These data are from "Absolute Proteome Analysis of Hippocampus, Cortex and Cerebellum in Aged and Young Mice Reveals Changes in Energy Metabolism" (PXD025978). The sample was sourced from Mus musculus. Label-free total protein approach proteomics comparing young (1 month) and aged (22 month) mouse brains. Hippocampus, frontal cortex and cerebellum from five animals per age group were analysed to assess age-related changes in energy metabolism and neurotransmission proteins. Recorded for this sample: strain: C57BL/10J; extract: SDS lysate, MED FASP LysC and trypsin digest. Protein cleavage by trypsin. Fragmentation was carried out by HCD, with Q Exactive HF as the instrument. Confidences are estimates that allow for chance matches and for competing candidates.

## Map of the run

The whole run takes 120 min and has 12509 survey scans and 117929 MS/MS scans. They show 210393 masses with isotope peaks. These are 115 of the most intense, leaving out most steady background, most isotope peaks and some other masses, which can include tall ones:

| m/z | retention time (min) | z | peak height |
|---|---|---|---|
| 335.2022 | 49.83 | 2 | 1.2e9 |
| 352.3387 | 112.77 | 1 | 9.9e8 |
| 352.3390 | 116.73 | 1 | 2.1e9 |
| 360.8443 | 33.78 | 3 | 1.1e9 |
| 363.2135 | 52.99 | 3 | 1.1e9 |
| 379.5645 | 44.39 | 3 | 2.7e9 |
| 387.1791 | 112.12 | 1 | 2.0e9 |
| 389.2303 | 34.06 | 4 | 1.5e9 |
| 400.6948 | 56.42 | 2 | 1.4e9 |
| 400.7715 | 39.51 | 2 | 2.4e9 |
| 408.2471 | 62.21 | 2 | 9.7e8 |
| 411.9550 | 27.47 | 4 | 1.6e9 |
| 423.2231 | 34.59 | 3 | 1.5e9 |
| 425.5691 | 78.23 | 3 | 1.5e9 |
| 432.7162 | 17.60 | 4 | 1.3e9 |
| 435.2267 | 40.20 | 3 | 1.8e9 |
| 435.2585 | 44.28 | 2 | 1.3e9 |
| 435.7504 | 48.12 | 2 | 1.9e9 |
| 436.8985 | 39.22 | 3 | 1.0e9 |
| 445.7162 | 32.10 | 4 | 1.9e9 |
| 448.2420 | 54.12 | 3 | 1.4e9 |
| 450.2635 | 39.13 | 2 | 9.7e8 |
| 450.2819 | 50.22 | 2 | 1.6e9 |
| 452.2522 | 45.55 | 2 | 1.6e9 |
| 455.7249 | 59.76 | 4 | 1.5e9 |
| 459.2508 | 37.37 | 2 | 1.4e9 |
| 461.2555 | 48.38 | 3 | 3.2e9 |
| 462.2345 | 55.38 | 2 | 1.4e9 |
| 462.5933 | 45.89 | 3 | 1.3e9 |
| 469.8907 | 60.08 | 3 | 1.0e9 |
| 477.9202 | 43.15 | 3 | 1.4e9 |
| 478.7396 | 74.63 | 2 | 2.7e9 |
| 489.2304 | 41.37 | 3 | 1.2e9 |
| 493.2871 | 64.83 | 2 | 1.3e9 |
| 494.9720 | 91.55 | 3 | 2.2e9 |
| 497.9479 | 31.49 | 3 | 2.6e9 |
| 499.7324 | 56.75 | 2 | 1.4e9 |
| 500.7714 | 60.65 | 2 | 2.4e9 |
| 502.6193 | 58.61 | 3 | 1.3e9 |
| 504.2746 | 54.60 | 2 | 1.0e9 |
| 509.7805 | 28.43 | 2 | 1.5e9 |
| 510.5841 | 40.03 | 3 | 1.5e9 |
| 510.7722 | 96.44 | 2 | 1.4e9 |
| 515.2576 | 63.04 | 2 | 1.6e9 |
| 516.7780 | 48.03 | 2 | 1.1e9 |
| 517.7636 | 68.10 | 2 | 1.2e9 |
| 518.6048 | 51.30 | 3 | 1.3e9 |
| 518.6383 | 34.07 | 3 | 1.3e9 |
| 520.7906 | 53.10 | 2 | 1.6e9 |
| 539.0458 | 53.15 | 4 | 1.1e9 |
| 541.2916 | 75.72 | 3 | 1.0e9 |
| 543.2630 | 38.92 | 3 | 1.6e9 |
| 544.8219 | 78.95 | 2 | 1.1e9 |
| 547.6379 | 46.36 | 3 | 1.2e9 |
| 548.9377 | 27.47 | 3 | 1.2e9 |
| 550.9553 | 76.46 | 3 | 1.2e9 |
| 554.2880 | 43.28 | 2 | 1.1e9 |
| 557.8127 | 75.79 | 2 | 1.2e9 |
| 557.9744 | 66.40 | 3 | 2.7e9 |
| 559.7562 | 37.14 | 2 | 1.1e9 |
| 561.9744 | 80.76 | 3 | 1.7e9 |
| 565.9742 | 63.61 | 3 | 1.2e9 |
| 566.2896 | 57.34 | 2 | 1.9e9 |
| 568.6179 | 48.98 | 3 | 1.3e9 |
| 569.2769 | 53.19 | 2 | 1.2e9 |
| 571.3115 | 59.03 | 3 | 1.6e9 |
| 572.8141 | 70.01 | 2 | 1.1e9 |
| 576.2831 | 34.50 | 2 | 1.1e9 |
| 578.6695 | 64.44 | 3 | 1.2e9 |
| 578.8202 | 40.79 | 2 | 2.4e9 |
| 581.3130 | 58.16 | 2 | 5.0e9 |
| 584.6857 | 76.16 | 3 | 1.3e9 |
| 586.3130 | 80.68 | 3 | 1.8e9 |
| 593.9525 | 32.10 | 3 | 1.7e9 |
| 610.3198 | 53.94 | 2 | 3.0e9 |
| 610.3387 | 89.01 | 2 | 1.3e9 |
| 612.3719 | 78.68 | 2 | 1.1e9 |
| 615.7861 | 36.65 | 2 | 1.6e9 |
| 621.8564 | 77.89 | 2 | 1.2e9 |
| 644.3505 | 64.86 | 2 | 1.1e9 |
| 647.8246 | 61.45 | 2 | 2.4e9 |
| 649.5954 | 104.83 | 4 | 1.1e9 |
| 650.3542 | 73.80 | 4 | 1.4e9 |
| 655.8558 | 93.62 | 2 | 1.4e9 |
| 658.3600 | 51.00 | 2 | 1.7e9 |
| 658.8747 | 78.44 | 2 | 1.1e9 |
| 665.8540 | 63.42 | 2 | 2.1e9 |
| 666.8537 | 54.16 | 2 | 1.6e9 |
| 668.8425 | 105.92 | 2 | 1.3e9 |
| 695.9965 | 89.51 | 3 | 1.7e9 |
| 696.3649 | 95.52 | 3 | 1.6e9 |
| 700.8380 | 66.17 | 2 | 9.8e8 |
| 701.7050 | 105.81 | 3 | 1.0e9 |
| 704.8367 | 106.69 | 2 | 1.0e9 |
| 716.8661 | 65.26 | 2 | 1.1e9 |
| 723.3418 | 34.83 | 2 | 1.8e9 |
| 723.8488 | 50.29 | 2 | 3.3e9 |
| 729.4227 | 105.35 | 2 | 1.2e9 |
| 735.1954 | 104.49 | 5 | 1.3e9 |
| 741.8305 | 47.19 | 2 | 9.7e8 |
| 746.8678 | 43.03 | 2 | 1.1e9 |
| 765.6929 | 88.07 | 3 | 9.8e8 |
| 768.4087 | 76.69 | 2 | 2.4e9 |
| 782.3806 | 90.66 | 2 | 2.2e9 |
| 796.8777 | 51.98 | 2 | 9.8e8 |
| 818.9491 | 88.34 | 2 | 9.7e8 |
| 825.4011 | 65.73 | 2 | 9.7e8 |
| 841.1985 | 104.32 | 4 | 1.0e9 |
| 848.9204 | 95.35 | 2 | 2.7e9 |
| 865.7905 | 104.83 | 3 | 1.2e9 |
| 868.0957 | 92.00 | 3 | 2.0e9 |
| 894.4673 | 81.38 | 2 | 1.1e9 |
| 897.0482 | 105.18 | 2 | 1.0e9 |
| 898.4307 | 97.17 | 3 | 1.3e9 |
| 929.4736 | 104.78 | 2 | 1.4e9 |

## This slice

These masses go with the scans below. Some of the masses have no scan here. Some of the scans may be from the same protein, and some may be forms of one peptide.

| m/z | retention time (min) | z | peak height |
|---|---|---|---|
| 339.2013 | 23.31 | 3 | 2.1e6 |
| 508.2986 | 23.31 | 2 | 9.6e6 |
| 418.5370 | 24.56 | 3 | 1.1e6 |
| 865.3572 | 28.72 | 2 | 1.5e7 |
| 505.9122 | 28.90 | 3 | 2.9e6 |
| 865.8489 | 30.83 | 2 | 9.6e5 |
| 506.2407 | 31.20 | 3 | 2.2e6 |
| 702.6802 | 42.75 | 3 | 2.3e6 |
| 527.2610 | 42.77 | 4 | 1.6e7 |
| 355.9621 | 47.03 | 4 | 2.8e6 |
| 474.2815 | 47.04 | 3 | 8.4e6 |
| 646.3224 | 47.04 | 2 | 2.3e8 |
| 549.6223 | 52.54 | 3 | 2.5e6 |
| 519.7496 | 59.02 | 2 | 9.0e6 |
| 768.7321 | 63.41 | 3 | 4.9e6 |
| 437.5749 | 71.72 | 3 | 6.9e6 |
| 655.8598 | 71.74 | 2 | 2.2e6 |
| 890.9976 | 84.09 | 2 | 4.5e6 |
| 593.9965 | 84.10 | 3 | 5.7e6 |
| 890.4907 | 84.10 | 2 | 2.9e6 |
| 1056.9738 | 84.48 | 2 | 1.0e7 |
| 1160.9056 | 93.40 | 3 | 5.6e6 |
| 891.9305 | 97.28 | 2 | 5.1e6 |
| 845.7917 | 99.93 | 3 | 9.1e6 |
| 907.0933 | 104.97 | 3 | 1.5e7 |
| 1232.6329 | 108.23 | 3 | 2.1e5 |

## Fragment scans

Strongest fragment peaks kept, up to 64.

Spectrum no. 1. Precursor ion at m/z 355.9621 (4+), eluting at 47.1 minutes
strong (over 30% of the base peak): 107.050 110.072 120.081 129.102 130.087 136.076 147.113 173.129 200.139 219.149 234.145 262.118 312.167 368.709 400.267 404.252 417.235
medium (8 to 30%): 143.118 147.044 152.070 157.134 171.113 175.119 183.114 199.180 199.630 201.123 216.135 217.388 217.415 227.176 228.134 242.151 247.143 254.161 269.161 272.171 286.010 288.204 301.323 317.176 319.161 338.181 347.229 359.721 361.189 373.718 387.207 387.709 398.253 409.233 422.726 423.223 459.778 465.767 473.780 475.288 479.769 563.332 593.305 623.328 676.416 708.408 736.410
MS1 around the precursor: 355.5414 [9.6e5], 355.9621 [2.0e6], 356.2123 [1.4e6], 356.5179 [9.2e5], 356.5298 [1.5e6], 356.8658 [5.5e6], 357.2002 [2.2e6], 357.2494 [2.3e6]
Interpretation: TVHERIPLAGLSK
Conf.: 99%
Protein: Rap1 GTPase-activating protein 2 (Rap1gap2, Q5SVL6)
Assigned peaks: Imm-H (110.072), y1-H2O (129.102), y1-NH3 (130.087), y1 (147.113), a2 (173.129), b2-H2O (183.114), b2 (201.123), y2-H2O (216.135), y2 (234.145), internal LAG (242.151), b5++ (312.167), b3 (338.181), y3 (347.229), b6++ (368.709), y4 (404.252), b7++ (417.235), b8++ (473.780), y5 (475.288), b5 (623.328), b6 (736.410)

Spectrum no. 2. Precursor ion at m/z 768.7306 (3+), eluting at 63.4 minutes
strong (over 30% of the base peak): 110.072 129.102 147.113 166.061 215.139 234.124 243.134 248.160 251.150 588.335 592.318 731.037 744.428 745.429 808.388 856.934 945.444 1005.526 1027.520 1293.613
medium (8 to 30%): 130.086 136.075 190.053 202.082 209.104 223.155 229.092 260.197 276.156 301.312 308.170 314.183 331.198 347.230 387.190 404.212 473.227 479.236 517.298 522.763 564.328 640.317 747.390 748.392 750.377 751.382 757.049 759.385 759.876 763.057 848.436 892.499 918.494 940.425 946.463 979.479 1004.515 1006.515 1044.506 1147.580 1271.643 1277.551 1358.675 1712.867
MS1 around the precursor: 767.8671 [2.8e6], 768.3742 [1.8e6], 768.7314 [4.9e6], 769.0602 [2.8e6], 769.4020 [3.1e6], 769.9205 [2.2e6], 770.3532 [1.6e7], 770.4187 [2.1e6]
Interpretation: LHGGNLPGSLSGGIVHNSMEVTK
Conf.: 99%
Protein: Rap1 GTPase-activating protein 2 (Rap1gap2, Q5SVL6)
Assigned peaks: Imm-H (110.072), y1-H2O (129.102), y1-NH3 (130.086), y1 (147.113), internal NS (202.082), a2 (223.155), internal GGN (229.092), y2 (248.160), b2 (251.150), b3 (308.170), y3 (347.230), y8++ (473.227), b5 (479.236), y9++ (522.763), a6 (564.328), b6 (592.318), y22+++ (731.037), prec-NH3+++ (763.057), y7 (808.388), y17++ (856.934), y8 (945.444), b20++ (979.479), y21++ (1027.520), y9 (1044.506), b13 (1147.580), y12 (1271.643), y13 (1358.675), y17 (1712.867)
Likely co-fragmented peptide: IEDGNDFGVAIQEK (2+, m/z 767.87): b2 (243.134), y2 (276.156), y3 (404.212), y4 (517.298), y5 (588.335), y7 (744.428), y9 (1006.515)

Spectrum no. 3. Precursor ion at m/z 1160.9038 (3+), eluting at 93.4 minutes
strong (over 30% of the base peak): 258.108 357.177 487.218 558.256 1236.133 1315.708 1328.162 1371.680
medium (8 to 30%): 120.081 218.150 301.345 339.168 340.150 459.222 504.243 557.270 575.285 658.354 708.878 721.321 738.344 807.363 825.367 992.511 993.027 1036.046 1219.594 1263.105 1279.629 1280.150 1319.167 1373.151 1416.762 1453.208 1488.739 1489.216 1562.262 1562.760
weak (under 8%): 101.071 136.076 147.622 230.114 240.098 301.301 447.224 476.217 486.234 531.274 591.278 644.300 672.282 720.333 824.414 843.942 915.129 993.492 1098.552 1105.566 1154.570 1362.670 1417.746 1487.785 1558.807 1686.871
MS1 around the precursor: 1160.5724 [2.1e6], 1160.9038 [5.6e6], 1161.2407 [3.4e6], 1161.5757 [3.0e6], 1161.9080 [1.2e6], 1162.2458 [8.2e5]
Interpretation: QEVFAYSPSPSSESPSLGAAATPIIMSRSPTDAK at M+1
Conf.: 99%
Protein: Rap1 GTPase-activating protein 2 (Rap1gap2, Q5SVL6)
Assigned peaks: a1 (101.071), Imm-F (120.081), Imm-Y (136.076), y2 (218.150), a2 (230.114), b2-H2O (240.098), b2 (258.108), b3-H2O (339.168), b3-NH3 (340.150), b3 (357.177), internal EVFA (447.224), b4-H2O (486.234), b4-NH3 (487.218), b4 (504.243), y5 (531.274), b5-H2O (557.270), b5-NH3 (558.256), b5 (575.285), y12++ (658.354), y13++ (708.878), b6-H2O (720.333), b6-NH3 (721.321), b6 (738.344), b7-H2O (807.363), b7 (825.367), y17++ (843.942), y20++ (992.511), y21++ (1036.046), y10 (1105.566), prec-H2O+++ (1154.570), y25++ (1236.133), y26++ (1279.629), y12 (1315.708), y27-H2O++ (1319.167), y27++ (1328.162), y28-H2O++ (1362.670), y28++ (1371.680), y13 (1416.762), y29++ (1453.208), y14 (1487.785), y30++ (1488.739), y15 (1558.807), y31++ (1562.262), y31++ M+1 (1562.760), y17 (1686.871)

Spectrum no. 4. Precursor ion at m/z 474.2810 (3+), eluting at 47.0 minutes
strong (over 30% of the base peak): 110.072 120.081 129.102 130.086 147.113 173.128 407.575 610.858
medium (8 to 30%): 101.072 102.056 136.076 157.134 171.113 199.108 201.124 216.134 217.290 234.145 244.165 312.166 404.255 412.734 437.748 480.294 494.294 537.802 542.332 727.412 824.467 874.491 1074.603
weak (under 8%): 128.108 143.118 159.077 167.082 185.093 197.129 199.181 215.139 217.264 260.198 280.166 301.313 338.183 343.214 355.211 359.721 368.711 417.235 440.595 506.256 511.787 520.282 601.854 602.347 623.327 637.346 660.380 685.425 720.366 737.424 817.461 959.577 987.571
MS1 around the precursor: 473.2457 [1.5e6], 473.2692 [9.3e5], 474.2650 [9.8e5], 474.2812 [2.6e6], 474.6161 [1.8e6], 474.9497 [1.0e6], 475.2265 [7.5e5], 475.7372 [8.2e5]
The same neutral mass as scan 1, at another charge and at about the same time. Shared peaks include that scan's b3, b5, b5++, b6++, b7++, y1, y2 and y4.
Interpretation: TVHERIPLAGLSK
Conf.: 99%
Protein: Rap1 GTPase-activating protein 2 (Rap1gap2, Q5SVL6)
Assigned peaks: Imm-E (102.056), Imm-H (110.072), y1-H2O (129.102), y1-NH3 (130.086), internal GL-CO (143.118), y1 (147.113), internal GL (171.113), a2 (173.128), b2 (201.124), y2-H2O (216.134), y2 (234.145), b5++ (312.166), b3 (338.183), y7++ (343.214), b6++ (368.711), y4 (404.255), y11+++ (407.575), b7++ (417.235), y12+++ (440.595), b10++ (537.802), y10++ (542.332), y11-H2O++ (601.854), y11-NH3++ (602.347), y11++ (610.858), b5 (623.327), y7 (685.425), b10 (1074.603)

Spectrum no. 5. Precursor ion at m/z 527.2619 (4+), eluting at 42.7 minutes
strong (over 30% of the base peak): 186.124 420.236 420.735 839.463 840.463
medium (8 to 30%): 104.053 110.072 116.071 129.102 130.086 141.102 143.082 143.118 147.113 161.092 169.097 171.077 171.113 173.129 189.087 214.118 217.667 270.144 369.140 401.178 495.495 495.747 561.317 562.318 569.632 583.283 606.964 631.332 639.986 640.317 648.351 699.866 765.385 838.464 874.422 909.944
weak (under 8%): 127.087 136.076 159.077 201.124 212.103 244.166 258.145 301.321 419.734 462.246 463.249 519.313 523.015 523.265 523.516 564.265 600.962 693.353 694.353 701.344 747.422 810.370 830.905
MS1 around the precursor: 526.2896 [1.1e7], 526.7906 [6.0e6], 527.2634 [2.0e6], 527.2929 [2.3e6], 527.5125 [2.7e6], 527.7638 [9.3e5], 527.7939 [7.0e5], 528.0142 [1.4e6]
Interpretation: STVASMMHRQETVECLRK
Conf.: 99%
Protein: Calcium/calmodulin-dependent protein kinase type II subunit gamma (Camk2g, Q923T9)
Assigned peaks: Imm-M (104.053), Imm-H (110.072), y1-H2O (129.102), y1-NH3 (130.086), y1 (147.113), a2 (161.092), b2-H2O (171.077), b2 (189.087), internal VAS (258.145), b3-H2O (270.144), y4 (519.313), y14+++ (583.283), y15+++ (606.964), y10++ (631.332), y16+++ (639.986), y16+++ M+1 (640.317), y5 (648.351), y11++ (699.866), y6 (747.422), y12++ (765.385), y13++ (830.905), y14++ (874.422), y15++ (909.944)

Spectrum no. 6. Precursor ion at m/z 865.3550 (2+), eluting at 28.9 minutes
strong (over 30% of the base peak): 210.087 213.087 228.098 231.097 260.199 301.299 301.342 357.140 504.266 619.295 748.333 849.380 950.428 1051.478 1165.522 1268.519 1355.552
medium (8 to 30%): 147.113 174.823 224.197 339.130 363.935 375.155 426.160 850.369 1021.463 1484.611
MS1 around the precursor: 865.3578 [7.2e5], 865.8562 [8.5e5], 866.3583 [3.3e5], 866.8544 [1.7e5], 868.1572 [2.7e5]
Interpretation: GSTESCNTTTEDEDLK
Conf.: 99%
Protein: Calcium/calmodulin-dependent protein kinase type II subunit gamma (Camk2g, Q923T9)
Assigned peaks: y1 (147.113), internal TE-H2O (213.087), b3-H2O (228.098), internal TE (231.097), y2 (260.199), b4-H2O (357.140), b4 (375.155), y4 (504.266), y5 (619.295), y6 (748.333), y7 (849.380), y8 (950.428), y9 (1051.478), y10 (1165.522), y11 (1268.519), y12 (1355.552), y13 (1484.611)

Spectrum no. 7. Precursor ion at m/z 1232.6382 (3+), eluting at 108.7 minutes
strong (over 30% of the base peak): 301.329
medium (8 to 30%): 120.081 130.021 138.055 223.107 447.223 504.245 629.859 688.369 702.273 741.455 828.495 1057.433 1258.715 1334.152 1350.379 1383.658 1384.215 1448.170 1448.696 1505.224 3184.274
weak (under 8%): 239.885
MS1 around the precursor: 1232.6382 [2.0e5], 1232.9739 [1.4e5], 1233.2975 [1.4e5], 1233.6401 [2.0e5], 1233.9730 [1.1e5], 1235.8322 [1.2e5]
Interpretation: LADFGLAIEVEGEQQAWFGFAGTPGYLSPEVLRK
Conf.: 50%
Other contenders: LADFGLAIEVQGEQQAWFGFAGTPGYLSPEVLRK at M+1 (5%)
More than one sequence is compatible with the scan.
Protein: Calcium/calmodulin-dependent protein kinase type II subunit alpha (Camk2a, P11798), if the peptide is right
Assigned peaks, taking the likeliest candidate: Imm-F (120.081), b4 (447.223), b5 (504.245), y11++ (629.859), b7 (688.369), y6 (741.455), y7 (828.495), y11 (1258.715), y24++ (1334.152)

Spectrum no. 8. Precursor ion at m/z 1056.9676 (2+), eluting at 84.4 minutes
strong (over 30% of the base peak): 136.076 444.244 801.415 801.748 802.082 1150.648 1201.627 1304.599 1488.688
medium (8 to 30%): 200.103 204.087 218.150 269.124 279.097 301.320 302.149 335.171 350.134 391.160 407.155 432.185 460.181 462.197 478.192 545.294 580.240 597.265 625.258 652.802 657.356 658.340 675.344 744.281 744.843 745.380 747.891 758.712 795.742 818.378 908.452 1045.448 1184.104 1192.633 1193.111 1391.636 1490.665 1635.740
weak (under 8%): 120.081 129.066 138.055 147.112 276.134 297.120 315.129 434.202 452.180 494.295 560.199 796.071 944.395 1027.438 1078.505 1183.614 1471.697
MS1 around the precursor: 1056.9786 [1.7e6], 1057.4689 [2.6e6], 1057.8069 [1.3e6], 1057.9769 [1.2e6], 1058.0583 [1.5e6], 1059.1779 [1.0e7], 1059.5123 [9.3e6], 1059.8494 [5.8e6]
Interpretation: not identified

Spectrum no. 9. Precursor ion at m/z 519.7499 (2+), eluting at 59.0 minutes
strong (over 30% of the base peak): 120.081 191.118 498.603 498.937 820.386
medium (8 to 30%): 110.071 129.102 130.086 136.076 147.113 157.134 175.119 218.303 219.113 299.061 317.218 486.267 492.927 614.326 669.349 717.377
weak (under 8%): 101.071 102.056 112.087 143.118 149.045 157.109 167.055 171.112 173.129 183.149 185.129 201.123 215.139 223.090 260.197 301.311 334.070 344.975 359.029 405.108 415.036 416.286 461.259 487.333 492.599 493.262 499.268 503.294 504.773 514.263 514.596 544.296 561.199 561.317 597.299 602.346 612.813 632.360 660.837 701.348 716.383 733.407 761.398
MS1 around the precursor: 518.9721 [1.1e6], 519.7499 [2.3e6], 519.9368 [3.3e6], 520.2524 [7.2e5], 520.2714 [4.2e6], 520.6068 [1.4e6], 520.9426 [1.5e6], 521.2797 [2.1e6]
Interpretation: AFCDDAVGLK
Conf.: 99%
Protein: Rap1 GTPase-activating protein 2 (Rap1gap2, Q5SVL6)
Assigned peaks: Imm-F (120.081), y1-H2O (129.102), y1-NH3 (130.086), y1 (147.113), a2 (191.118), b2 (219.113), y2 (260.197), y3 (317.218), internal CDD (334.070), internal CDDA (405.108), y4 (416.286), y6 (602.346), y7 (717.377), y8 (820.386)

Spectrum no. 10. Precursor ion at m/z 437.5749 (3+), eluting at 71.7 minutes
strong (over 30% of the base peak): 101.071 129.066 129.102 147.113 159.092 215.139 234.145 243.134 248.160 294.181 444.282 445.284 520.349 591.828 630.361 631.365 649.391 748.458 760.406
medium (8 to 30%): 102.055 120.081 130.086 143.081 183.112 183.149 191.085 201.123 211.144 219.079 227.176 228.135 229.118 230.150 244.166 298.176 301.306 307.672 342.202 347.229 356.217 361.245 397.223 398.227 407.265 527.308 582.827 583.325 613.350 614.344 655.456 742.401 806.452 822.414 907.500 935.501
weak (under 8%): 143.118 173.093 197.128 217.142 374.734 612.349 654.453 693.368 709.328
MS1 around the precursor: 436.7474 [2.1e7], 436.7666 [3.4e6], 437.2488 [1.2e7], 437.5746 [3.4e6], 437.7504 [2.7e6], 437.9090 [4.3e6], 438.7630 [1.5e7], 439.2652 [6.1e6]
Interpretation: GAEFREFLLTK
Conf.: 99%
Protein: Rap1 GTPase-activating protein 2 (Rap1gap2, Q5SVL6)
Assigned peaks: a2 (101.071), Imm-E (102.055), Imm-F (120.081), b2 (129.066), y1-H2O (129.102), y1-NH3 (130.086), y1 (147.113), y2-H2O (230.150), y2 (248.160), y3 (361.245), y8++ (527.308), y9-H2O++ (582.827), y9-H2O++ M+1 (583.325), y9++ (591.828)

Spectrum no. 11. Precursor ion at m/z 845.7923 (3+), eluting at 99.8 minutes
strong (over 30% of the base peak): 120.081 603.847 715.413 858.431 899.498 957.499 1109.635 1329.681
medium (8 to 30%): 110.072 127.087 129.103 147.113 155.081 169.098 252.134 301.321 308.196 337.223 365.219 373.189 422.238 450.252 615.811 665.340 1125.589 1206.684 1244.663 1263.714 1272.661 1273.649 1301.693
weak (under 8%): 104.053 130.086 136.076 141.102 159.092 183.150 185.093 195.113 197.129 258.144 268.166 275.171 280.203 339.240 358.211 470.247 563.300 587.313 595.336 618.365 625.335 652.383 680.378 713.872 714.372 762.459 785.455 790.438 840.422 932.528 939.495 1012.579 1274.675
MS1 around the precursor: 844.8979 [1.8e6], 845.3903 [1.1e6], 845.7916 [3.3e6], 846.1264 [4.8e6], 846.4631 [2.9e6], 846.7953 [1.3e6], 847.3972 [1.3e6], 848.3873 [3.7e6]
Interpretation: VSVTAREDVPAFGPPLPSPPVFQK
Conf.: 99%
Protein: Rap1 GTPase-activating protein 2 (Rap1gap2, Q5SVL6)
Assigned peaks: Imm-F (120.081), internal GP-CO (127.087), y1-H2O (129.103), y1-NH3 (130.086), y1 (147.113), internal GP (155.081), b2-H2O (169.098), internal PS (185.093), internal PP (195.113), internal VP (197.129), internal GPP (252.134), y2-NH3 (258.144), b3-H2O (268.166), y2 (275.171), internal PPL (308.196), y6++ (358.211), internal GPPL (365.219), internal PAFG (373.189), y3 (422.238), y8++ (450.252), b9-H2O++ (470.247), b11++ (563.300), y11-NH3++ (595.336), y11++ (603.847), y5 (618.365), internal PSPPVF (625.335), b13++ (665.340), b14++ (713.872), b14++ M+1 (714.372), y6 (715.413), b8-H2O (840.422), b8 (858.431), y8 (899.498), b9-H2O (939.495), b9 (957.499), y9 (1012.579), y10 (1109.635), b11 (1125.589), y11 (1206.684), a12 (1244.663), y12 (1263.714), b12 (1272.661), b13 (1329.681)

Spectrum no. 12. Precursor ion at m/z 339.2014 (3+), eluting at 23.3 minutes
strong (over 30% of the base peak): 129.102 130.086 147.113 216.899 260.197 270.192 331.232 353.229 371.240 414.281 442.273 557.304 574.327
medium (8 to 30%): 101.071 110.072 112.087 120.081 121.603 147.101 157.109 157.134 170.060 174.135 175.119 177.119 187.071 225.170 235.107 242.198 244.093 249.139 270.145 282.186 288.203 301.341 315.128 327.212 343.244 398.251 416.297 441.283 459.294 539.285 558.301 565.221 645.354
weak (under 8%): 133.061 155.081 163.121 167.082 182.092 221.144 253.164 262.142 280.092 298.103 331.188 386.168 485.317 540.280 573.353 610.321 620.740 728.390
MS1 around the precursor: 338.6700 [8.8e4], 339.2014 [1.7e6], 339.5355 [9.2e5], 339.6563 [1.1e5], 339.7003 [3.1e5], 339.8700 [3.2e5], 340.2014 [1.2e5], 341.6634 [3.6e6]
Interpretation: RITADQALK
Conf.: 99%
Protein: Calcium/calmodulin-dependent protein kinase type II subunit gamma (Camk2g, Q923T9)
Assigned peaks: Imm-Q (101.071), Imm-R-NH3 (112.087), y1-H2O (129.102), y1-NH3 (130.086), y1 (147.113), b3-H2O++ (177.119), internal AD (187.071), a2 (242.198), internal DQ (244.093), b2-NH3 (253.164), y2 (260.197), b2 (270.192), internal ADQ (315.128), y3 (331.232), a3 (343.244), b3-H2O (353.229), b3 (371.240), internal ADQA (386.168), a4 (414.281), y4-H2O (441.283), b4 (442.273), y4 (459.294), b5-H2O (539.285), b5-NH3 (540.280), b5 (557.304), y5 (574.327), y6 (645.354), y7-H2O (728.390)

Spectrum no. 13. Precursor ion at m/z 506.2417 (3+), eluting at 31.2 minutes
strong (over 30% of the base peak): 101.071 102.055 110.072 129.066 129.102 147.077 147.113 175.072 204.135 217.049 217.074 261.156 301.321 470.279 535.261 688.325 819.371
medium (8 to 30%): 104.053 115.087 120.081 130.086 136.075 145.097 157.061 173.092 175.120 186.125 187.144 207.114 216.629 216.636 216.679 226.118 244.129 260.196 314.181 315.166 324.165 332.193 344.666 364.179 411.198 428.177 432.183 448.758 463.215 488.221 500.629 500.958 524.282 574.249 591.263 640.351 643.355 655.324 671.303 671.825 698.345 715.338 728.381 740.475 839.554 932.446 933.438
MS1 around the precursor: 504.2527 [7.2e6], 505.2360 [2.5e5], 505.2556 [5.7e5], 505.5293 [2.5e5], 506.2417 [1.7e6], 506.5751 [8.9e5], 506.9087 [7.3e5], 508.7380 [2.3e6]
Interpretation: SSSSVHLMPQSN(+0.98)NK
Conf.: 95%
Protein: Calcium/calmodulin-dependent protein kinase type II subunit gamma (Camk2g, Q923T9)
Assigned peaks: Imm-Q (101.071), Imm-M (104.053), Imm-H (110.072), y1-H2O (129.102), y1-NH3 (130.086), a2 (147.077), y1 (147.113), b2-H2O (157.061), b2 (175.072), internal PQ (226.118), y2-NH3 (244.129), y2 (261.156), internal SVH (324.165), y6++ (344.666), internal SSVH (411.198), internal PQSN(+0.98) (428.177), y4 (463.215), y9++ (535.261), y5-NH3 (574.249), y6-NH3 (671.303), y12++ (671.825), y6 (688.325), b7 (698.345), y13++ (715.338), y7 (819.371), y8 (932.446)

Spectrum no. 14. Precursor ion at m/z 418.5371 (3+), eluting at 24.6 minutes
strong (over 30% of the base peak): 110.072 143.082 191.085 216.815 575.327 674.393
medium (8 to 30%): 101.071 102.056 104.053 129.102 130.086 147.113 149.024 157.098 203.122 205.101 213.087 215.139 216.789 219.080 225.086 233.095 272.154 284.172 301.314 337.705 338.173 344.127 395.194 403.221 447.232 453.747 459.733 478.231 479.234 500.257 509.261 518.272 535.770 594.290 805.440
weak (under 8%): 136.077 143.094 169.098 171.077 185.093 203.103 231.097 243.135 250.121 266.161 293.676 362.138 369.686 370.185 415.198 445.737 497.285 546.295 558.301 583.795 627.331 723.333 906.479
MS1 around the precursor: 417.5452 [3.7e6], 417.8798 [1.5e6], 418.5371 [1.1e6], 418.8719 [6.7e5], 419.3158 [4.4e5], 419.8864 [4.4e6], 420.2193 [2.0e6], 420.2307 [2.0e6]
Interpretation: SMETMVGSQRK
Conf.: 99%
Protein: Rap1 GTPase-activating protein 2 (Rap1gap2, Q5SVL6)
Assigned peaks: Imm-Q (101.071), Imm-E (102.056), Imm-M (104.053), y1-H2O (129.102), y1-NH3 (130.086), y1 (147.113), a2 (191.085), b2 (219.080), y6++ (337.705), internal MET-H2O (344.127), internal MET (362.138), y7++ (403.221), y8++ (453.747), y9-H2O++ (509.261), y9++ (518.272), y5-NH3 (558.301), y5 (575.327), y10++ (583.795), y6 (674.393), y7 (805.440), y8 (906.479)

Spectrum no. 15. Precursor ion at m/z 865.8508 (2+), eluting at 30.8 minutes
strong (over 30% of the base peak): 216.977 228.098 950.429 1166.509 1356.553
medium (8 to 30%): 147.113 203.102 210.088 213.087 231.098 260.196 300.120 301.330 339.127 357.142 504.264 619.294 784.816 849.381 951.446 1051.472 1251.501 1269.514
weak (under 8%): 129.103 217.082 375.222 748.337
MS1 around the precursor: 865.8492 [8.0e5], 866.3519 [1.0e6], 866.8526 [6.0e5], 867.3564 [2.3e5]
Against scan 6, the neutral mass is about 0.99 Da heavier. Shared peaks include that scan's y1, y2, y4, y5, y6, y7, y8 and y9. Moved by the same mass: scan 6's y10 to 1166.509, y11 to 1269.514, y12 to 1356.553.
Interpretation: GSTESCN(+0.98)TTTEDEDLK
Conf.: 99%
Protein: Calcium/calmodulin-dependent protein kinase type II subunit gamma (Camk2g, Q923T9)
Assigned peaks: y1-H2O (129.103), y1 (147.113), internal TT (203.102), internal TE-H2O (213.087), internal ES (217.082), b3-H2O (228.098), internal TE (231.098), y2 (260.196), b4-H2O (357.142), y3 (375.222), y4 (504.264), y5 (619.294), y6 (748.337), y14-H2O++ (784.816), y7 (849.381), y8 (950.429), y9 (1051.472), y10 (1166.509), y11-H2O (1251.501), y11 (1269.514), y12 (1356.553)

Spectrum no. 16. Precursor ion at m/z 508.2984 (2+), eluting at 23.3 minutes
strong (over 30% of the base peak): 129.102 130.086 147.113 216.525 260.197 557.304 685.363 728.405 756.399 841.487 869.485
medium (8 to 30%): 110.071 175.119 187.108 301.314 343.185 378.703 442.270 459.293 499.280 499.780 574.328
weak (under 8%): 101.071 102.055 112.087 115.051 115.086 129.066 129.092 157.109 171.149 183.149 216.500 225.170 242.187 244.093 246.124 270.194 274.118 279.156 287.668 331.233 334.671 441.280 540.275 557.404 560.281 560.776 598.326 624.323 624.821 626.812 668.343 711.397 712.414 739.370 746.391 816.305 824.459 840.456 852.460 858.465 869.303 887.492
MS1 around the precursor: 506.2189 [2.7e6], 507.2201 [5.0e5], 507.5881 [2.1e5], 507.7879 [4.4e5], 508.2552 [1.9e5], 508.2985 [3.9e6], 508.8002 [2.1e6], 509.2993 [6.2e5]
Same neutral mass as scan 12, in a different charge state and at about the same time. The peaks in common include scan 12's b2, b5, y1, y2, y3 and y4.
Interpretation: RITADQALK
Conf.: 99%
Protein: Calcium/calmodulin-dependent protein kinase type II subunit gamma (Camk2g, Q923T9)
Assigned peaks: Imm-Q (101.071), Imm-R-NH3 (112.087), y1-H2O (129.102), y1-NH3 (130.086), y1 (147.113), y2-H2O (242.187), internal DQ (244.093), y2 (260.197), b2 (270.194), b5++ (279.156), y3 (331.233), b6-NH3++ (334.671), b6++ (343.185), b7++ (378.703), y4-H2O (441.280), y4 (459.293), prec-NH3++ (499.780), b5-NH3 (540.275), b5 (557.304), b6-NH3 (668.343), b6 (685.363), a7 (728.405), b7-NH3 (739.370), b7 (756.399), a8 (841.487), b8-NH3 (852.460), b8 (869.485)

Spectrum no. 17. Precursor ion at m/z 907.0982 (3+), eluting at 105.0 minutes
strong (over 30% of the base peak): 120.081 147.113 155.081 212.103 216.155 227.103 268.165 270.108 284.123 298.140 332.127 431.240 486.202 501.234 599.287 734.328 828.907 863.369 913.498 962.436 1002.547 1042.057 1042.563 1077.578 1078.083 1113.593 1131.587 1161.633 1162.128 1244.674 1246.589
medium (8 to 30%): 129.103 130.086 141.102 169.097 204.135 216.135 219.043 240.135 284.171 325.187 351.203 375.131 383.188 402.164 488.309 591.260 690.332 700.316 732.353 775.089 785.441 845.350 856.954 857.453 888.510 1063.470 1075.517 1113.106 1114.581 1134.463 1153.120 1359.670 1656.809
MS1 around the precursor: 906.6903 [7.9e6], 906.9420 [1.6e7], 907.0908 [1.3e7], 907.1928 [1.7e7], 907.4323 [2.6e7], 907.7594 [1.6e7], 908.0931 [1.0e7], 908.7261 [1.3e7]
Interpretation: ICDPGLTSFEPEALGNLVEGMDFHK
Conf.: 99%
Protein: Calcium/calmodulin-dependent protein kinase type II subunit gamma (Camk2g, Q923T9)
Assigned peaks: Imm-F (120.081), y1-H2O (129.103), y1-NH3 (130.086), y1 (147.113), internal PGL (268.165), internal DPG (270.108), y2 (284.171), internal PEA (298.140), b3 (332.127), y3 (431.240), b5 (486.202), b6 (599.287), y6 (734.328), y15++ (828.907), y7-H2O (845.350), y7 (863.369), y8 (962.436), b10 (1063.470), y9 (1075.517), y11 (1246.589), y12 (1359.670), y15 (1656.809)

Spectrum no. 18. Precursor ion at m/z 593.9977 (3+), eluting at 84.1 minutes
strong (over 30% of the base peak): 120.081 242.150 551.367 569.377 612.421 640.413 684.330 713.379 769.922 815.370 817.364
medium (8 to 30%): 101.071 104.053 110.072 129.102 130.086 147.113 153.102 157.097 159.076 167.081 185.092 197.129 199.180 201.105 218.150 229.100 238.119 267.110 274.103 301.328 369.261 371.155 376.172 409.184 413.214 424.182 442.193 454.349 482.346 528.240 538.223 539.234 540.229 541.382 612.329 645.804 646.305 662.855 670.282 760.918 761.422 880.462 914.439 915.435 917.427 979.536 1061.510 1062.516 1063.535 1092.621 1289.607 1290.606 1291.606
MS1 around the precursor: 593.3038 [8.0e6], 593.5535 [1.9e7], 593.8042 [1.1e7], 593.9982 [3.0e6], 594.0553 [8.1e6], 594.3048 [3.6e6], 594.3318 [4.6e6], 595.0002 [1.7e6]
Interpretation: GAILTTMLVSRNFSAAK
Conf.: 99%
Protein: Calcium/calmodulin-dependent protein kinase type II subunit gamma (Camk2g, Q923T9)
Assigned peaks: a2 (101.071), Imm-M (104.053), Imm-F (120.081), y1-H2O (129.102), y1-NH3 (130.086), y1 (147.113), y2 (218.150), b3 (242.150), y11++ (612.329), y12++ (662.855), y13++ (713.379), y14-H2O++ (760.918), y14-H2O++ M+1 (761.422), y14++ (769.922), y8 (880.462), y9 (979.536), y10 (1092.621)

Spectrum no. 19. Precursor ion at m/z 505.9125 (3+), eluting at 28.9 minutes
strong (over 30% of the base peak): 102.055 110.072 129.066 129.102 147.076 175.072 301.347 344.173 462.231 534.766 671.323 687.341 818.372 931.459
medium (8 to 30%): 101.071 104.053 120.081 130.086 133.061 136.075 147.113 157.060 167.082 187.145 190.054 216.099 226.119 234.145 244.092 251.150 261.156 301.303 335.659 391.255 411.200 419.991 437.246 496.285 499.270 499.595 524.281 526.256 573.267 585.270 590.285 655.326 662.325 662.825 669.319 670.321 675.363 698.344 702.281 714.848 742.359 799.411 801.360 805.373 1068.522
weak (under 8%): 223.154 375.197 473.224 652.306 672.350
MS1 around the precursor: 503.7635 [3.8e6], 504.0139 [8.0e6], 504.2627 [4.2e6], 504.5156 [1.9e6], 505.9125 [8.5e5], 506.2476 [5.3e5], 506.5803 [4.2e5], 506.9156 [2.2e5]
Relative to scan 13, the neutral mass is about 0.99 Da lighter. The peaks in common include scan 13's b2, b7, y1 and y2. Shifted by that mass, divided by the ion's charge: that scan's y4 to 462.231, y6 to 687.341, y6++ to 344.173, y7 to 818.372, y8 to 931.459.
Interpretation: SSSSVHLMPQSNNK
Conf.: 99%
Protein: Calcium/calmodulin-dependent protein kinase type II subunit gamma (Camk2g, Q923T9)
Assigned peaks: Imm-Q (101.071), Imm-M (104.053), Imm-H (110.072), y1-H2O (129.102), y1-NH3 (130.086), a2 (147.076), y1 (147.113), b2-H2O (157.060), b2 (175.072), internal QS (216.099), internal HL-CO (223.154), internal PQ (226.119), b3-H2O (244.092), internal HL (251.150), y2 (261.156), y6-NH3++ (335.659), y6++ (344.173), y3 (375.197), internal SSVH (411.200), internal SVHL (437.246), y4 (462.231), y9-NH3++ (526.256), y9++ (534.766), y5-NH3 (573.267), b6 (585.270), y5 (590.285), y12-H2O++ (662.325), y12-NH3++ (662.825), y6-H2O (669.319), y6-NH3 (670.321), y12++ (671.323), y6 (687.341), b7 (698.344), y13++ (714.848), y7-NH3 (801.360), y7 (818.372), y8 (931.459), y9 (1068.522)

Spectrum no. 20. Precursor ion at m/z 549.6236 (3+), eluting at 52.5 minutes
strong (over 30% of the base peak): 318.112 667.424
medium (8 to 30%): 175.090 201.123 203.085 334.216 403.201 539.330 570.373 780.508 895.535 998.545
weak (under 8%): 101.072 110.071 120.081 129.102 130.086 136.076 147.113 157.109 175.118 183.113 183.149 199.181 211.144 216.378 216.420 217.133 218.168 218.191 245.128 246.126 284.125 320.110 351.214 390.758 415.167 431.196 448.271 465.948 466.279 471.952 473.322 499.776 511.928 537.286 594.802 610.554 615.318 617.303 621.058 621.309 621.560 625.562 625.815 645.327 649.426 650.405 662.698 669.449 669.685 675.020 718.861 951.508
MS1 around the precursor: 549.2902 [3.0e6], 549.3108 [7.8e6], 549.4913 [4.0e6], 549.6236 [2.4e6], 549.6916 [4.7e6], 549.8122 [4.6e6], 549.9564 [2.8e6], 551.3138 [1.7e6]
Interpretation: LPFTDGDTQQLQRK
Conf.: 90%
Protein: Rap1 GTPase-activating protein 2 (Rap1gap2, Q5SVL6)
Assigned peaks: Imm-Q (101.072), Imm-F (120.081), y1-H2O (129.102), y1-NH3 (130.086), y1 (147.113), a2 (183.149), b2 (211.144), y8-H2O++ (499.776), y13+++ (511.928), y9++ (537.286), y10++ (594.802), y11++ (645.327), y12++ (718.861), y8-H2O (998.545)
Likely co-fragmented peptide: EMGIPLGPRK (2+, m/z 549.31): b3 (318.112), b4 (431.196), y5 (570.373), y6 (667.424), y7 (780.508), b9 (951.508)

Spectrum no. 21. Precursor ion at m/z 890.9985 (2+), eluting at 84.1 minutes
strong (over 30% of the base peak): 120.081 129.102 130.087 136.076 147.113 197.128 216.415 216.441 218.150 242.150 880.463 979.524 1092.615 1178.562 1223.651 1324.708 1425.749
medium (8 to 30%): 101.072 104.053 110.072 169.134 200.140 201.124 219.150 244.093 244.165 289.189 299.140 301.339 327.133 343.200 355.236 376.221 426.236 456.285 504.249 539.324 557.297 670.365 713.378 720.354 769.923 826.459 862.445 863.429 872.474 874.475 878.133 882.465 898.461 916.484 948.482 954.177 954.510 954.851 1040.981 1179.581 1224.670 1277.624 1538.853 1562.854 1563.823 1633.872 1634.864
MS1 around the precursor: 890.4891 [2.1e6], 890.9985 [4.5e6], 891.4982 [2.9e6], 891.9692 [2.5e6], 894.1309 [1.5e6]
Interpretation: GAILTTMLVSRNFSAAK at M+1
Conf.: 99%
Protein: Calcium/calmodulin-dependent protein kinase type II subunit gamma (Camk2g, Q923T9)
Assigned peaks: a2 (101.072), Imm-M (104.053), Imm-F (120.081), y1-H2O (129.102), y1-NH3 (130.087), y1 (147.113), y2-H2O (200.140), y2-NH3 (201.124), y2 (218.150), b3 (242.150), y3 (289.189), b4 (355.236), y4 (376.221), b5 (456.285), b6-H2O (539.324), b7-H2O (670.365), y13++ (713.378), y14++ (769.923), y15++ (826.459), y8-H2O (862.445), y8-NH3 (863.429), y8 (880.463), y9 (979.524), y10 (1092.615), y11 (1223.651), y12 (1324.708), y13 (1425.749), y14 (1538.853), b15 (1562.854), b16 (1633.872), y15-NH3 (1634.864)

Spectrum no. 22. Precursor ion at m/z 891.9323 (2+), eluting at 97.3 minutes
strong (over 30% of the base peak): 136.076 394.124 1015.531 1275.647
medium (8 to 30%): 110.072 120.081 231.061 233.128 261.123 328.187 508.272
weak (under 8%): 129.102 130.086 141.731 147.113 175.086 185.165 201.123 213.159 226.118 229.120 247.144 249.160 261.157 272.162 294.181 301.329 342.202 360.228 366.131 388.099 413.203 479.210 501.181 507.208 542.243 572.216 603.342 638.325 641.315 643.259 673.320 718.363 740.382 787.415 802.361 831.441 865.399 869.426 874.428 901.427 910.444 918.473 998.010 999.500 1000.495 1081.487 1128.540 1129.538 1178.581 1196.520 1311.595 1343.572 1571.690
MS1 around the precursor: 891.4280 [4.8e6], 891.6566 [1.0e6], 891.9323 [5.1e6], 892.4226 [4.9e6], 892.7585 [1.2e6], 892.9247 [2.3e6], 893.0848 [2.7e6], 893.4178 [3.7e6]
Interpretation: DDYIPYPSIDEVVEK at M+1
Conf.: 99%
Protein: Rap1 GTPase-activating protein 2 (Rap1gap2, Q5SVL6)
Assigned peaks: y1-H2O (129.102), y1-NH3 (130.086), Imm-Y (136.076), y1 (147.113), internal SI (201.123), internal ID (229.120), b2 (231.061), internal PY-CO (233.128), internal PY (261.123), internal EVV (328.187), a3 (366.131), b3 (394.124), internal PSID (413.203), a4 (479.210), b4 (507.208), y9++ (508.272), internal PSIDE (542.243), y5 (603.342), y11++ (638.325), internal PSIDEV (641.315), internal PYPSID (673.320), y6 (718.363), y7 (831.441), y8 (918.473), y9 (1015.531), y10 (1178.581), y11 (1275.647)

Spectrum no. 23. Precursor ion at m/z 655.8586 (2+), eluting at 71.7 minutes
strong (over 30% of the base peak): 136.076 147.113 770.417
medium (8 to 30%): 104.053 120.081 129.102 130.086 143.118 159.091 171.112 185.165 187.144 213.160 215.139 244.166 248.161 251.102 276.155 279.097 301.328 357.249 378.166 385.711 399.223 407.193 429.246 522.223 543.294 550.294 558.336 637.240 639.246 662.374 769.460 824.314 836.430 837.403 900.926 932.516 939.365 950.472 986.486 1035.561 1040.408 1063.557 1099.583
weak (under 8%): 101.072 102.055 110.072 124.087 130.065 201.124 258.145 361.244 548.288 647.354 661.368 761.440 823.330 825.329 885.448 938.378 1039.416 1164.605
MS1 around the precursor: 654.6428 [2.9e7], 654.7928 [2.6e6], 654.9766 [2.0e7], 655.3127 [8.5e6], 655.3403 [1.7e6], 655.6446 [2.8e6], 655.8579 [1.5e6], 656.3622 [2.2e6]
Same neutral mass as scan 10, in a different charge state and at about the same time. Shared peaks include scan 10's y1, y2 and y3.
Interpretation: GAEFREFLLTK
Conf.: 90%
Protein: Rap1 GTPase-activating protein 2 (Rap1gap2, Q5SVL6)
Assigned peaks: a2 (101.072), Imm-E (102.055), Imm-F (120.081), y1-H2O (129.102), y1-NH3 (130.086), y1 (147.113), y2 (248.161), y3 (361.244), b8 (950.472), a9 (1035.561), b9 (1063.557), b10 (1164.605)
Likely co-fragmented peptide: YDVYLINPQGK (2+, m/z 655.34): b2 (279.097), b3 (378.166), y4 (429.246), y7 (769.460), y8 (932.516)

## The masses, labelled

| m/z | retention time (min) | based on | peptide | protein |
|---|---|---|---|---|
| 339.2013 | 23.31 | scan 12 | RITADQALK | Camk2g |
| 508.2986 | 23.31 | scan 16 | RITADQALK | Camk2g |
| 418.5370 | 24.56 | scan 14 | SMETMVGSQRK | Rap1gap2 |
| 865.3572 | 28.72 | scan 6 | GSTESCNTTTEDEDLK | Camk2g |
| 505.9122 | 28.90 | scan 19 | SSSSVHLMPQSNNK | Camk2g |
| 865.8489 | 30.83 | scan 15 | GSTESCN(+0.98)TTTEDEDLK | Camk2g |
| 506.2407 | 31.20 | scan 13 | SSSSVHLMPQSN(+0.98)NK | Camk2g |
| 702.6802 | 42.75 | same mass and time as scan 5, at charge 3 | STVASMMHRQETVECLRK | Camk2g |
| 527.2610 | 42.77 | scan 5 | STVASMMHRQETVECLRK | Camk2g |
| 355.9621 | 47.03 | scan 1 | TVHERIPLAGLSK | Rap1gap2 |
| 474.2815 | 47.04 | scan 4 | TVHERIPLAGLSK | Rap1gap2 |
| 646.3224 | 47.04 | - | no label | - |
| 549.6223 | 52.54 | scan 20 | LPFTDGDTQQLQRK | Rap1gap2 |
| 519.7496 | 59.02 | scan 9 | AFCDDAVGLK | Rap1gap2 |
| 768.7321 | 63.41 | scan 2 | LHGGNLPGSLSGGIVHNSMEVTK | Rap1gap2 |
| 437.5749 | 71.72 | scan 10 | GAEFREFLLTK | Rap1gap2 |
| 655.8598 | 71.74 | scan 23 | GAEFREFLLTK | Rap1gap2 |
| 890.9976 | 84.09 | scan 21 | GAILTTMLVSRNFSAAK at M+1 | Camk2g |
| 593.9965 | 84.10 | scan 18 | GAILTTMLVSRNFSAAK | Camk2g |
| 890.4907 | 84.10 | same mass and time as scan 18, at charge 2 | GAILTTMLVSRNFSAAK | Camk2g |
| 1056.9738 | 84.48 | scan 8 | no label | - |
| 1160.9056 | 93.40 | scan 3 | QEVFAYSPSPSSESPSLGAAATPIIMSRSPTDAK at M+1 | Rap1gap2 |
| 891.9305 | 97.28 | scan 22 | DDYIPYPSIDEVVEK at M+1 | Rap1gap2 |
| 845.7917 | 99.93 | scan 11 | VSVTAREDVPAFGPPLPSPPVFQK | Rap1gap2 |
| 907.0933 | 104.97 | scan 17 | ICDPGLTSFEPEALGNLVEGMDFHK | Camk2g |
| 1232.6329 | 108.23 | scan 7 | LADFGLAIEVEGEQQAWFGFAGTPGYLSPEVLRK (uncertain) | Camk2a, if the peptide is right |

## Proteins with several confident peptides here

- Scans 1, 2, 3, 4, 9, 10, 11, 14, 20, 22 and 23: 9 peptides of Rap1 GTPase-activating protein 2 (Rap1gap2, Q5SVL6). These scans cover residues 64-78, 185-197, 207-216, 320-333, 382-416, 488-521 and 654-687 of its 712 residues.
- Scans 5, 6, 12, 13, 15, 16, 17, 18, 19 and 21: 6 peptides of Calcium/calmodulin-dependent protein kinase type II subunit gamma (Camk2g, Q923T9). These scans cover residues 260-268, 276-293, 302-318, 334-347, 380-395 and 423-447 of its 529 residues.